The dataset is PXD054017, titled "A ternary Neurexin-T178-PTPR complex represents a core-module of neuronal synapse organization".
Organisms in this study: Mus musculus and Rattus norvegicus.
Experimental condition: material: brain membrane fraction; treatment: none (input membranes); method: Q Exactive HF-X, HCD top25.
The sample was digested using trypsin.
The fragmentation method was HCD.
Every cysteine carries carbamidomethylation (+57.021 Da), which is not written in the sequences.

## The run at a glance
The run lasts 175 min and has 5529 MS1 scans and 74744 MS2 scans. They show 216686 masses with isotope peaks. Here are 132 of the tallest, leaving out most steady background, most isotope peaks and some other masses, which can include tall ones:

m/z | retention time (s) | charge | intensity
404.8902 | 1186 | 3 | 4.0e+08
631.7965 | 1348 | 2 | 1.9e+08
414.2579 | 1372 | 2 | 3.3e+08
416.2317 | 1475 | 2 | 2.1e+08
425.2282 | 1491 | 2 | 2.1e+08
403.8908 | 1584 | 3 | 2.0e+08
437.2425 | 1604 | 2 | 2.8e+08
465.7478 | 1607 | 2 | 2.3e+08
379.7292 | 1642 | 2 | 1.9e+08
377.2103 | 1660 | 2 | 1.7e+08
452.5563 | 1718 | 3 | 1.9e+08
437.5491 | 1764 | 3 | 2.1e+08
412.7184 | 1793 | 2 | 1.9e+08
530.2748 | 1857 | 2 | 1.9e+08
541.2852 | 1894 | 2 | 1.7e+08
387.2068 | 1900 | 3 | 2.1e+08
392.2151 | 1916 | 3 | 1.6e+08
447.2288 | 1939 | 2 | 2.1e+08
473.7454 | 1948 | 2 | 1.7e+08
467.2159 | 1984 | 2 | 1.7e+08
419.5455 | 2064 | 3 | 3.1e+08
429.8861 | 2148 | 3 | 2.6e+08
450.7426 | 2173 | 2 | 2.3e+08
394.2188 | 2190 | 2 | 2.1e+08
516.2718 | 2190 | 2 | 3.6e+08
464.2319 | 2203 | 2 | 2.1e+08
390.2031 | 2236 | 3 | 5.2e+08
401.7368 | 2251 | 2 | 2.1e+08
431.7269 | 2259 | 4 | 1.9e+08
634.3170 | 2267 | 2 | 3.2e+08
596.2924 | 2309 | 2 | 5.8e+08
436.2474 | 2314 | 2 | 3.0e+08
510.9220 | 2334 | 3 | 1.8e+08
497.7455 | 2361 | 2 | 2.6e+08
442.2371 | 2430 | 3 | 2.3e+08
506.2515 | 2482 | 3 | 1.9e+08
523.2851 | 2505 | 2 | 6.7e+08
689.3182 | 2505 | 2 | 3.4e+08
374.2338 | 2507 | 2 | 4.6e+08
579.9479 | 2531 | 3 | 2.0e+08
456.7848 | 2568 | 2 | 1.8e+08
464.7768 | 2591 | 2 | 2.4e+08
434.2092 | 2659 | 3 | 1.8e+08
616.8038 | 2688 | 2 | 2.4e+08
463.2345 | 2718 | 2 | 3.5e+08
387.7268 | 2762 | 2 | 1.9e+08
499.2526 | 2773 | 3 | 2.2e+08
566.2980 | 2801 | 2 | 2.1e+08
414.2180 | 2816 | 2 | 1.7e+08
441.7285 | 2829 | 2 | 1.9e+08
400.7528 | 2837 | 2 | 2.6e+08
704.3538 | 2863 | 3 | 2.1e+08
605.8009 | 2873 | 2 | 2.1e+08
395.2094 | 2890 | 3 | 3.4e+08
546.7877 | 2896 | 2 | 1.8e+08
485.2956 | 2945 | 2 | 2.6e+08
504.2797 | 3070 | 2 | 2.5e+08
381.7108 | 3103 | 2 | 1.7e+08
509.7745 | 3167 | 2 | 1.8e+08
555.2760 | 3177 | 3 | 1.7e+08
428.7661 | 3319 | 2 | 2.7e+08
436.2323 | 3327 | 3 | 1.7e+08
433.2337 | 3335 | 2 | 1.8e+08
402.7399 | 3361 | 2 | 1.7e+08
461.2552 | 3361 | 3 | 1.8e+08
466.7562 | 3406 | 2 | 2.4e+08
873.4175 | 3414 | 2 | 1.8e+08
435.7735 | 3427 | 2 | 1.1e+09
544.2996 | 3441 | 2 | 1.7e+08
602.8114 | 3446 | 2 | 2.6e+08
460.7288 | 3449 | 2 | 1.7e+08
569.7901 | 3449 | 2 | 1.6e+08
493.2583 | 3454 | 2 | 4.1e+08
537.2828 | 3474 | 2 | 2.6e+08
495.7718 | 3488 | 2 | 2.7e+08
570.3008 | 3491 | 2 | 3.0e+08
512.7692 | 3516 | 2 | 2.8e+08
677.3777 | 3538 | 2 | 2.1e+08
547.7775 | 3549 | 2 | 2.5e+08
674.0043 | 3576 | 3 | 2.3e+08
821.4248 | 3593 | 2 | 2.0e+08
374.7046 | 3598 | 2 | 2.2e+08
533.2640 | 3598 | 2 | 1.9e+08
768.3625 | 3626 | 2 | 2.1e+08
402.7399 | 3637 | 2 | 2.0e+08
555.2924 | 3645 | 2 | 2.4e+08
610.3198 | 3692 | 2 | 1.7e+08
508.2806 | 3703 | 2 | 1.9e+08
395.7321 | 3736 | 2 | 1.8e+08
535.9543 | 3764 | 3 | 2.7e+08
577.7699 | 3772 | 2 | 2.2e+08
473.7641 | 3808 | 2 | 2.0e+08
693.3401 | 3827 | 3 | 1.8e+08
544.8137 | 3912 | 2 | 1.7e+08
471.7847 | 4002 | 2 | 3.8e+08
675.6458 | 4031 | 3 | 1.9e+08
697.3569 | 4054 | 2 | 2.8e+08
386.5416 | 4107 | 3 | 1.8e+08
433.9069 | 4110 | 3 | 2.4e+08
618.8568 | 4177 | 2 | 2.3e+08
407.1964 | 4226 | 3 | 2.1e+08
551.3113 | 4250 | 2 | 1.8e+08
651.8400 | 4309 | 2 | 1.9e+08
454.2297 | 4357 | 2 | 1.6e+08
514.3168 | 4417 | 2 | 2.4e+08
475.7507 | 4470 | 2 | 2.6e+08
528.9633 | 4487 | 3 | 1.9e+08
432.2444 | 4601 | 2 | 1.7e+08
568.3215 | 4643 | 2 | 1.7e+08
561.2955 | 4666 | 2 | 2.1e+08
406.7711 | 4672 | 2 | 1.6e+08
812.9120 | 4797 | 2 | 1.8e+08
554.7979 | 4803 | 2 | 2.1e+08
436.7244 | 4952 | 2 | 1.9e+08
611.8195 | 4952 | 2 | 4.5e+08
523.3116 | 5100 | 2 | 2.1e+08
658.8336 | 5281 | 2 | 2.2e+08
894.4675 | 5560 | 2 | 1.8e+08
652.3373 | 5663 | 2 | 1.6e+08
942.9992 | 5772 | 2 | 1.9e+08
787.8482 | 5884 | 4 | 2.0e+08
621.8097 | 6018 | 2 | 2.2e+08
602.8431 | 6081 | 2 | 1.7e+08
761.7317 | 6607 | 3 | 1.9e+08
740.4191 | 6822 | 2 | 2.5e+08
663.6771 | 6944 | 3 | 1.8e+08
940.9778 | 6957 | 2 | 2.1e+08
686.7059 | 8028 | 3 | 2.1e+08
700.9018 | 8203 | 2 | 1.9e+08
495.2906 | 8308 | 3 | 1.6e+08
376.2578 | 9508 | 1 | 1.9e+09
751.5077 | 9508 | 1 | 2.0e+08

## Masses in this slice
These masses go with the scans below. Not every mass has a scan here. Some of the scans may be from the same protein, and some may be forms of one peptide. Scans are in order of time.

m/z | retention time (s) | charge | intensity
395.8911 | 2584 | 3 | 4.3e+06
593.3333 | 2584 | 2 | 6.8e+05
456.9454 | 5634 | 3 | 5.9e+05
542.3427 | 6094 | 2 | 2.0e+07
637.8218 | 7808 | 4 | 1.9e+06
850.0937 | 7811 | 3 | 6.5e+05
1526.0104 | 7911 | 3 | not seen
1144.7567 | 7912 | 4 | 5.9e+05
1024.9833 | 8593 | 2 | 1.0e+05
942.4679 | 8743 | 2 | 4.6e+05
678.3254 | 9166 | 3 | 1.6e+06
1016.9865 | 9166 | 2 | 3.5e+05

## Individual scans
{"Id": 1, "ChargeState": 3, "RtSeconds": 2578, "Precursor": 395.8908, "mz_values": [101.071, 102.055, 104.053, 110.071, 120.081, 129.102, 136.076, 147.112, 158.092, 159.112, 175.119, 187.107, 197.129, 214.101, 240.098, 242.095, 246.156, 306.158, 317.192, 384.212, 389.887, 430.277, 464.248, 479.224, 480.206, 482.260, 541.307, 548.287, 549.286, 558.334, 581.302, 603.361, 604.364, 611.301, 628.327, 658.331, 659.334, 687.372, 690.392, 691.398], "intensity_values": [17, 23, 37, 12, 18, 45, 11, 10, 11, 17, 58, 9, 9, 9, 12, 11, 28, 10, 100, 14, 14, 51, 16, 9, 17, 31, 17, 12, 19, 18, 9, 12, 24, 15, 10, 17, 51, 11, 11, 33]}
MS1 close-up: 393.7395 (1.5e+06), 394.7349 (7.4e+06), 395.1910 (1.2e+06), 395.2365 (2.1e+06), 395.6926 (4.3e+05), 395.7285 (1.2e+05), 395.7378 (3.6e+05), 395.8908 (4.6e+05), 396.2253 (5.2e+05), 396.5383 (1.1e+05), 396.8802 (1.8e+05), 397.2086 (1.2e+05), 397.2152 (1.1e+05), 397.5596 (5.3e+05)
Peptide matches:
* QEKLEQLAAR	99%
From: Spectrin beta chain (Sptbn2, Q68FG2)
Explained peaks: 101.07 a1; 102.06 immonium E; 158.09 y1-NH3; 175.12 y1; 240.10 b2-H2O; 246.16 y2; 306.16 b5-NH3²⁺; 317.19 y3; 389.89 p-H2O³⁺; 430.28 y4; 482.26 b4-NH3; 541.31 y5-NH3; 558.33 y5; 611.30 b5-NH3; 628.33 b5; 687.37 y6

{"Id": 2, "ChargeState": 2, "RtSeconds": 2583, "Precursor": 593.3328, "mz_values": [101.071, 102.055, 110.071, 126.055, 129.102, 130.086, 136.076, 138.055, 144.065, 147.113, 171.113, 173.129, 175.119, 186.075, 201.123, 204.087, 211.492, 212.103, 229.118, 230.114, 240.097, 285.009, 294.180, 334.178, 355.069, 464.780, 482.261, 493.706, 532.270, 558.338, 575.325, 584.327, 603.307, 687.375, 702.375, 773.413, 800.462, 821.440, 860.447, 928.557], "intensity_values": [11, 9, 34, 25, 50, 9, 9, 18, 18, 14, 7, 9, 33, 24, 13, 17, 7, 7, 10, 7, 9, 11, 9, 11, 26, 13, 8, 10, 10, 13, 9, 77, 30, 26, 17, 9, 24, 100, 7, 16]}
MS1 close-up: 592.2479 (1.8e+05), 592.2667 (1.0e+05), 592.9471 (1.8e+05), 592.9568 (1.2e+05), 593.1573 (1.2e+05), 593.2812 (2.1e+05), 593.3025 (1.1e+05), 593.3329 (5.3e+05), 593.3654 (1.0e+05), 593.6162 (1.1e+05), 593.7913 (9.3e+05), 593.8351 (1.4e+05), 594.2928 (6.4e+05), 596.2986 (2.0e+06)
Same neutral mass as scan 1, at another charge and at about the same time. The peaks in common include that scan's y1, y5 and y6.
Peptide matches:
* QEKLEQLAAR	99%
From: Spectrin beta chain (Sptbn2, Q68FG2)
Explained peaks: 101.07 a1; 102.06 immonium E; 175.12 y1; 230.11 a2; 240.10 b2-H2O; 464.78 y8²⁺; 482.26 b4-NH3; 558.34 y5; 584.33 p-H2O²⁺; 687.38 y6; 800.46 y7; 928.56 y8

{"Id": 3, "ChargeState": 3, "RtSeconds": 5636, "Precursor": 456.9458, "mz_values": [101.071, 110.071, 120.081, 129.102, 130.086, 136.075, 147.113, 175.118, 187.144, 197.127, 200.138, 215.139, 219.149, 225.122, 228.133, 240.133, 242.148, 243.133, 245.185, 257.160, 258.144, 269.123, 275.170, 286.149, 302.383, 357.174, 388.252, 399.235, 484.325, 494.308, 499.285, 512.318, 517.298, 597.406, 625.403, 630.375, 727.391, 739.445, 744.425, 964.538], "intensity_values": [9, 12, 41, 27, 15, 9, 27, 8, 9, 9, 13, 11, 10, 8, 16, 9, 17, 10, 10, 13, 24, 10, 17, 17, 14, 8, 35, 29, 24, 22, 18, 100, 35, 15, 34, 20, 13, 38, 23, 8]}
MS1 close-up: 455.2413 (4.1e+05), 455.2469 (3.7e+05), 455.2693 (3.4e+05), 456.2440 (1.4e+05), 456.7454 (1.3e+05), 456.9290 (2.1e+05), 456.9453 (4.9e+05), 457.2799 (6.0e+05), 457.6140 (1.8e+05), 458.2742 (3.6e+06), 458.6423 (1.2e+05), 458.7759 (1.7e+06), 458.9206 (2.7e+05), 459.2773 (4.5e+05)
Peptide matches:
* ERLLLNLELQK	99%
From: Spectrin beta chain (Sptbn2, Q68FG2)
Explained peaks: 101.07 immonium Q; 129.10 y1-H2O; 130.09 y1-NH3; 147.11 y1; 200.14 int LN-CO; 215.14 int LE-CO; 225.12 int LE-H2O; 228.13 int LN; 242.15 int LQ; 243.13 int LE; 257.16 y2-H2O; 258.14 y2-NH3; 269.12 b2-NH3; 275.17 y2; 286.15 b2; 357.17 int NLE; 388.25 y3; 399.24 b3; 484.33 a4; 494.31 b4-H2O; 499.29 y4-H2O; 512.32 b4; 517.30 y4; 597.41 a5; 625.40 b5; 630.38 y5; 727.39 y6-NH3; 739.45 b6; 744.43 y6; 964.54 b8-NH3

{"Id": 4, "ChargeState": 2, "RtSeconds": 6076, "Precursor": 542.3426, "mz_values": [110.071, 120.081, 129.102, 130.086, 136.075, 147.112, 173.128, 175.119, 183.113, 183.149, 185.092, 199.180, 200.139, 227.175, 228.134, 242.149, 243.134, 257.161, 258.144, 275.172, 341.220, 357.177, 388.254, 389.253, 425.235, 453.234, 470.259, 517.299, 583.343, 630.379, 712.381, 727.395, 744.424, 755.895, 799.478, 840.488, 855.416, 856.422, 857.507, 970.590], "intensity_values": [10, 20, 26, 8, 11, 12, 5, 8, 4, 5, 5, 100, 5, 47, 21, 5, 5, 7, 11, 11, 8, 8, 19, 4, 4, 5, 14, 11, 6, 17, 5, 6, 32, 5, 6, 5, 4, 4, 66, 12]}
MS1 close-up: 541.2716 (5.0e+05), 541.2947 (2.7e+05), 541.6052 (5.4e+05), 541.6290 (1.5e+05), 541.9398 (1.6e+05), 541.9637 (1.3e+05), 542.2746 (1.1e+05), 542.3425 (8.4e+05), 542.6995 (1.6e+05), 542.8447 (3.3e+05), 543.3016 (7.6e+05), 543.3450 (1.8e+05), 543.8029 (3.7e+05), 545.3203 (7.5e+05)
Relative to scan 3, this peptide measures about 285.14 Da lighter. The peaks in common include that scan's y1, y2, y3, y4, y5 and y6. Moved by the same mass: scan 3's b4 to 227.18 (b2 here).
Peptide matches:
* LLLNLELQK	99%
From: Spectrin beta chain (Sptbn2, Q68FG2)
Explained peaks: 129.10 y1-H2O; 130.09 y1-NH3; 147.11 y1; 199.18 a2; 200.14 int LN-CO; 227.18 b2; 228.13 int LN; 242.15 int LQ; 243.13 int LE; 257.16 y2-H2O; 258.14 y2-NH3; 275.17 y2; 341.22 int LLN; 357.18 int NLE; 388.25 y3; 389.25 y3 isotope; 470.26 int LNLE; 517.30 y4; 630.38 y5; 727.40 y6-NH3; 744.42 y6; 840.49 y7-NH3; 857.51 y7; 970.59 y8

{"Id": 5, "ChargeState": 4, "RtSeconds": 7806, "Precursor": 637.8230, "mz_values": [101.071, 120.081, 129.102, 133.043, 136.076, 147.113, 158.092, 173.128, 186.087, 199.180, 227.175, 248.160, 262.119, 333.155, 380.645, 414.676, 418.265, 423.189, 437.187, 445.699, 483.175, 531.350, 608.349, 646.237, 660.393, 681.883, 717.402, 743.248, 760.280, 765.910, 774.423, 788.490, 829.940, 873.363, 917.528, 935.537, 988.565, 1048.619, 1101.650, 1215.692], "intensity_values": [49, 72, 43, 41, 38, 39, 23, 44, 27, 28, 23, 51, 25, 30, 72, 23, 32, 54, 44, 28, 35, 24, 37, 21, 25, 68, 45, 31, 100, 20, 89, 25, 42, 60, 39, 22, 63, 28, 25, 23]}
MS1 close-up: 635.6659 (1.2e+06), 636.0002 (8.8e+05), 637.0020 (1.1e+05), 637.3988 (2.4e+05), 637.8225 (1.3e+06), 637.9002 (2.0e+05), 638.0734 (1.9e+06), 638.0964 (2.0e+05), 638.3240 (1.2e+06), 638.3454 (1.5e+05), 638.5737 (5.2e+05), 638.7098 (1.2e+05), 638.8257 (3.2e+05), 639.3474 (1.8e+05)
Peptide matches:
* CNAHYNLQNAFNLAEKELGLTK	99%
From: Spectrin beta chain (Sptbn2, Q68FG2)
Explained peaks: 101.07 immonium Q; 120.08 immonium F; 129.10 y1-H2O; 133.04 a1; 136.08 immonium Y; 147.11 y1; 158.09 int NA-CO; 186.09 int NA; 248.16 y2; 262.12 int FN; 333.16 int NAF; 380.65 b6²⁺; 418.27 y4; 437.19 b7²⁺; 483.18 b4; 531.35 y5; 608.35 y11²⁺; 646.24 b5; 660.39 y6; 681.88 y12²⁺; 717.40 y13²⁺; 760.28 b6; 765.91 y14-NH3²⁺; 774.42 y14²⁺; 788.49 y7; 829.94 y15-NH3²⁺; 873.36 b7; 917.53 y8; 988.57 y9; 1101.65 y10; 1215.69 y11

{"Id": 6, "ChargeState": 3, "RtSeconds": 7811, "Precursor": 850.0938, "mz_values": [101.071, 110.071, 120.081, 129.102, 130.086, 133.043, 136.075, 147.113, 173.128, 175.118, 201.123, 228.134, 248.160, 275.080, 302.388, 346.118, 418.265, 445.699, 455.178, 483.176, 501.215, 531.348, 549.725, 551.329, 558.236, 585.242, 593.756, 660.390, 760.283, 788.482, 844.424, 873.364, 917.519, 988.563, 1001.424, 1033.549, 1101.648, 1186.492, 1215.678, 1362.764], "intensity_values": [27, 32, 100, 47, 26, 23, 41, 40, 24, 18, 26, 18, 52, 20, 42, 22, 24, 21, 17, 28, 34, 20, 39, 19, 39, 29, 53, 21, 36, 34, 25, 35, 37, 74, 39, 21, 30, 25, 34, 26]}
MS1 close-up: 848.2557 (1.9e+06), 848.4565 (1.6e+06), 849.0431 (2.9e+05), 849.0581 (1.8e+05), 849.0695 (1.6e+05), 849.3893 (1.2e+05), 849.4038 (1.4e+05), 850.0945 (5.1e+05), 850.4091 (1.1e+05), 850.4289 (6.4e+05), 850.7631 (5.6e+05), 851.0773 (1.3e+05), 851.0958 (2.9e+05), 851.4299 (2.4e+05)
The same neutral mass as scan 5, at another charge and at about the same time. Recurring here: that scan's y2, y4, y5, y6, y7, y8, y9 and y10.
Peptide matches:
* CNAHYNLQNAFNLAEKELGLTK	99%
From: Spectrin beta chain (Sptbn2, Q68FG2)
Explained peaks: 101.07 immonium Q; 110.07 immonium H; 120.08 immonium F; 129.10 y1-H2O; 130.09 y1-NH3; 133.04 a1; 136.08 immonium Y; 147.11 y1; 201.12 y4-NH3²⁺; 228.13 int NL; 248.16 y2; 275.08 b2; 346.12 b3; 418.27 y4; 455.18 a4; 483.18 b4; 501.22 b8²⁺; 531.35 y5; 549.73 b9-NH3²⁺; 551.33 y10²⁺; 558.24 b9²⁺; 585.24 b10-NH3²⁺; 593.76 b10²⁺; 660.39 y6; 760.28 b6; 788.48 y7; 844.42 p-NH3³⁺; 873.36 b7; 917.52 y8; 988.56 y9; 1001.42 b8; 1033.55 y18²⁺; 1101.65 y10; 1186.49 b10; 1362.76 y12

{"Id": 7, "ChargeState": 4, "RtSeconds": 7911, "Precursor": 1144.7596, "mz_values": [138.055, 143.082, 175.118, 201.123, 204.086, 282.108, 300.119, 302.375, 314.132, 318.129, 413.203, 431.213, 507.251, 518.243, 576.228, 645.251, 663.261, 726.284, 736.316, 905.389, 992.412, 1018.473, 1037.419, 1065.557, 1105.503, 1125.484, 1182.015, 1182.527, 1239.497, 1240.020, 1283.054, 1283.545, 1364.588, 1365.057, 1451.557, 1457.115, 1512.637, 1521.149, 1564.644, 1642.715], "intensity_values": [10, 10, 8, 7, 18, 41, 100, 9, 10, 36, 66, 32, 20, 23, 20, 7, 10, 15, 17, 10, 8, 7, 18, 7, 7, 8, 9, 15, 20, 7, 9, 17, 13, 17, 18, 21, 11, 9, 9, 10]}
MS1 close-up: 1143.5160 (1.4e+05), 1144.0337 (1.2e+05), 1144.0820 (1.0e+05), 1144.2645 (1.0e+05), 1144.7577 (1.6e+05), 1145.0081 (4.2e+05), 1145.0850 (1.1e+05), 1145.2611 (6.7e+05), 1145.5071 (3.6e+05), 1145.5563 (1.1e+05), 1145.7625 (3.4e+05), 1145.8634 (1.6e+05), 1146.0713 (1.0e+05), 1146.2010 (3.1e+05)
Peptide matches:
* [+42.0106]-SSTLSPTDFDSLEIQGQYSDINNRWDLPDSDWDNDSSSAR	90%
From: Spectrin beta chain (Sptbn2, Q68FG2)
Explained peaks: 175.12 y1; 201.12 int LS; 300.12 b3-H2O; 314.13 int PTD; 318.13 b3; 413.20 b4-H2O; 431.21 b4; 507.25 y5; 518.24 b5; 576.23 int PTDFD; 663.26 int PTDFDS; 726.28 y13²⁺; 736.32 y7; 1037.42 y9; 1125.48 y19²⁺; 1182.02 y20²⁺; 1182.53 y20²⁺ isotope; 1239.50 y11; 1283.05 y22²⁺; 1283.55 y22²⁺ isotope; 1364.59 y23²⁺; 1451.56 y13; 1457.12 y25²⁺; 1512.64 y26-NH3²⁺; 1521.15 y26²⁺; 1564.64 y14

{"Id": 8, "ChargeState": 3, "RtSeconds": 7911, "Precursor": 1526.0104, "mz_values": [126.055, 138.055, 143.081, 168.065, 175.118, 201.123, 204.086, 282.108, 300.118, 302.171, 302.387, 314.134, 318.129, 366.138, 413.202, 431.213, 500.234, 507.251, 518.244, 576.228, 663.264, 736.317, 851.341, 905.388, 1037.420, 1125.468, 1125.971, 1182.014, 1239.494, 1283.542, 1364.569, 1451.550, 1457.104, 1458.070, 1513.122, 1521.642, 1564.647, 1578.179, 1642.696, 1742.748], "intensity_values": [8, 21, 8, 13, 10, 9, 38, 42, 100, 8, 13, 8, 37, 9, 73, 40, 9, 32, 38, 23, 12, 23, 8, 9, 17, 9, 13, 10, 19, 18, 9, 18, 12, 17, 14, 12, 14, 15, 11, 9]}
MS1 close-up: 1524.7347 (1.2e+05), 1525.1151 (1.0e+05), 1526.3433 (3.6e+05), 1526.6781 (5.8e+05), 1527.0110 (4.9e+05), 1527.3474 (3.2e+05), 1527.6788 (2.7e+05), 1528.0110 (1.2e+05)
Same neutral mass as scan 7, in a different charge state and at about the same time. Recurring here: scan 7's y9, y11, y13, y14, y19²⁺, y20²⁺, y23²⁺ and y25²⁺.
Peptide matches:
* [+42.0106]-SSTLSPTDFDSLEIQGQYSDINNRWDLPDSDWDNDSSSAR	90%
From: Spectrin beta chain (Sptbn2, Q68FG2)
Explained peaks: 175.12 y1; 201.12 int LS; 300.12 b3-H2O; 302.17 int STL; 314.13 int PTD; 318.13 b3; 413.20 b4-H2O; 431.21 b4; 500.23 b5-H2O; 507.25 y5; 518.24 b5; 576.23 int PTDFD; 663.26 int PTDFDS; 736.32 y7; 851.34 y8; 1037.42 y9; 1125.47 y19²⁺; 1125.97 y19²⁺ isotope; 1182.01 y20²⁺; 1239.49 y11; 1364.57 y23²⁺; 1451.55 y13; 1457.10 y25²⁺; 1564.65 y14

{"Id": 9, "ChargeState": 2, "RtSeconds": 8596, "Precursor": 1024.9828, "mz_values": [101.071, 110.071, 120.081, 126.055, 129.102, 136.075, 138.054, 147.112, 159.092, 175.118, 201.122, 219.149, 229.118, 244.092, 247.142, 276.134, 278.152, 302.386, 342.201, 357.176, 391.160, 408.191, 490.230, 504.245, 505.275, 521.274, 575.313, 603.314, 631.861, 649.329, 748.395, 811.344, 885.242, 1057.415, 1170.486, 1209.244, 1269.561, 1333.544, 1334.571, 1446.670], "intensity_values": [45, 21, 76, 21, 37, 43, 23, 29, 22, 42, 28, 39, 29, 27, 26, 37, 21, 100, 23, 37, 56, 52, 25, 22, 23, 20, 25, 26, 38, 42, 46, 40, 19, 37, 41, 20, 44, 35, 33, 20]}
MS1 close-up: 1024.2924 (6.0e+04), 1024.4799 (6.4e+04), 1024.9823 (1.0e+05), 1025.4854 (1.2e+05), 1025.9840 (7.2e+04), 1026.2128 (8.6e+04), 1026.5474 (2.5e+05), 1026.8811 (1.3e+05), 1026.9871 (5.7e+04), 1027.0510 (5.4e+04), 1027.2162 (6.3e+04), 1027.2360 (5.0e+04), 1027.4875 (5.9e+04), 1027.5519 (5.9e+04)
Peptide matches:
* VFQDLLYLMDWM[+15.9949]AEMK	95%
From: Spectrin beta chain (Sptbn2, Q68FG2)
Explained peaks: 101.07 immonium Q; 120.08 immonium F; 129.10 y1-H2O; 136.08 immonium Y; 147.11 y1; 159.09 immonium W; 219.15 a2; 247.14 b2; 278.15 y2; 342.20 int DLL; 357.18 int QDL; 391.16 int FQD; 408.19 int YLM; 490.23 b4; 504.25 int FQDL; 521.27 int LYLM; 575.31 a5; 603.31 b5; 811.34 y6; 1057.42 y8; 1170.49 y9; 1269.56 y10-CH4SO; 1333.54 y10; 1446.67 y11

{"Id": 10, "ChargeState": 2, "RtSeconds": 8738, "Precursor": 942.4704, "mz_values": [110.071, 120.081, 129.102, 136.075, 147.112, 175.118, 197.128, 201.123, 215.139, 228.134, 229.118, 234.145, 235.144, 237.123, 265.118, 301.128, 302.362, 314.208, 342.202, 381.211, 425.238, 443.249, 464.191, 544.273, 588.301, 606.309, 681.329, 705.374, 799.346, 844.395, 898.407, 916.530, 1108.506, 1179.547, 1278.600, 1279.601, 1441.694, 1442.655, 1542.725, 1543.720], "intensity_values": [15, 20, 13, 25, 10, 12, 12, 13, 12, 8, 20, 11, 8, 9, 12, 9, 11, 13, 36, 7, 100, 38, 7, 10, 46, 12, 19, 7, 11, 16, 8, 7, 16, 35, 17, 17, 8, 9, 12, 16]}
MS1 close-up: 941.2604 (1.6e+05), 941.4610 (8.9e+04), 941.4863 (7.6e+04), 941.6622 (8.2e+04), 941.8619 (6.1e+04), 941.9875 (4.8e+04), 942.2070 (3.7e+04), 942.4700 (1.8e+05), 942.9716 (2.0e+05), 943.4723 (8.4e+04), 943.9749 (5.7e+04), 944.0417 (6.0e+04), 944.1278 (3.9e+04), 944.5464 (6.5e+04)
Peptide matches:
* [+27.9949]-SIITYVATYYHYFSK	85%
From: Spectrin beta chain (Sptbn2, Q68FG2)
Explained peaks: 110.07 immonium H; 120.08 immonium F; 129.10 y1-H2O; 136.08 immonium Y; 147.11 y1; 197.13 int IT-H2O; 201.12 a2; 215.14 int IT; 229.12 b2; 234.15 y2; 237.12 int TY-CO; 265.12 int TY; 301.13 int YH; 314.21 a3; 342.20 b3; 381.21 y3; 425.24 b4-H2O; 443.25 b4; 464.19 int YYH; 544.27 y4; 588.30 b5-H2O; 606.31 b5; 681.33 y5; 705.37 b6; 844.40 y6; 1108.51 y8; 1179.55 y9; 1278.60 y10; 1279.60 y10 isotope; 1441.69 y11; 1542.73 y12; 1543.72 y12 isotope

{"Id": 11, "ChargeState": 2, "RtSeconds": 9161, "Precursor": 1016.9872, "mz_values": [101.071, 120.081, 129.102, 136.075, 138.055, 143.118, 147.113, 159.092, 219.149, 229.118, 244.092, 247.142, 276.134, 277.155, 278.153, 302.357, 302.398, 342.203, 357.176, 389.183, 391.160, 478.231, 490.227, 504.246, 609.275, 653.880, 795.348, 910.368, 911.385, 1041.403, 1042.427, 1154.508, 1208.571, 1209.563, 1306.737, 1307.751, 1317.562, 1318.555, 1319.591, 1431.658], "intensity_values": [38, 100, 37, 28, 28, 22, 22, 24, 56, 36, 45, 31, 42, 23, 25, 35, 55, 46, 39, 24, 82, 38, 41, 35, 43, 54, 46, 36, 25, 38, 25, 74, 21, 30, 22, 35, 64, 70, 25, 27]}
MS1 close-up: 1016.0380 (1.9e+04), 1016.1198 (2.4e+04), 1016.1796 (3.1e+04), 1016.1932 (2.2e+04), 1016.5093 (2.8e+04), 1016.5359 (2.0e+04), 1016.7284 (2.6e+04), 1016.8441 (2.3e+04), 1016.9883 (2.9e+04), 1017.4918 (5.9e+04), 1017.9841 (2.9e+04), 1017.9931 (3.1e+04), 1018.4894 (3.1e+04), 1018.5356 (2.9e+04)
Compared with scan 9, the neutral mass is about 15.99 Da lighter. Recurring here: scan 9's b2, b4, y1 and y2. Moved by the same mass: that scan's y6 to 795.35, y8 to 1041.40, y9 to 1154.51, y10 to 1317.56.
Peptide matches:
* VFQDLLYLMDWMAEMK	99%
From: Spectrin beta chain (Sptbn2, Q68FG2)
Explained peaks: 101.07 immonium Q; 120.08 immonium F; 129.10 y1-H2O; 136.08 immonium Y; 147.11 y1; 159.09 immonium W; 219.15 a2; 229.12 int DL; 244.09 int QD; 247.14 b2; 276.13 int FQ; 277.16 int LY; 278.15 y2; 342.20 int DLL; 357.18 int QDL; 389.18 y3-H2O; 391.16 int FQD; 478.23 y4; 490.23 b4; 504.25 int FQDL; 609.28 y5; 795.35 y6; 910.37 y7; 911.39 y7 isotope; 1041.40 y8; 1154.51 y9; 1317.56 y10; 1318.56 y10 isotope

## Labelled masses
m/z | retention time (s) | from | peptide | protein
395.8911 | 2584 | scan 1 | QEKLEQLAAR | Sptbn2
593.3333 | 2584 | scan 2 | QEKLEQLAAR | Sptbn2
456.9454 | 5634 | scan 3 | ERLLLNLELQK | Sptbn2
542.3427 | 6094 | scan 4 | LLLNLELQK | Sptbn2
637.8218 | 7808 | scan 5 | CNAHYNLQNAFNLAEKELGLTK | Sptbn2
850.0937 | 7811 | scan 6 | CNAHYNLQNAFNLAEKELGLTK | Sptbn2
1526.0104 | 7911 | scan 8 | [+42.0106]-SSTLSPTDFDSLEIQGQYSDINNRWDLPDSDWDNDSSSAR | Sptbn2
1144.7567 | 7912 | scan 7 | [+42.0106]-SSTLSPTDFDSLEIQGQYSDINNRWDLPDSDWDNDSSSAR | Sptbn2
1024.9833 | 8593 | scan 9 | VFQDLLYLMDWM[+15.9949]AEMK | Sptbn2
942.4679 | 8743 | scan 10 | [+27.9949]-SIITYVATYYHYFSK | Sptbn2
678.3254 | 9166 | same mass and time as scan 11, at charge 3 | VFQDLLYLMDWMAEMK | Sptbn2
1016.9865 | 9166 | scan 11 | VFQDLLYLMDWMAEMK | Sptbn2

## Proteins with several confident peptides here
- Scans 1, 2, 3, 4, 5, 6, 7, 8, 9, 10 and 11: 7 peptides of Spectrin beta chain (Sptbn2, Q68FG2). These scans cover residues 2-41, 231-252, 268-282, 420-429 and 525-551 of its 2388 residues.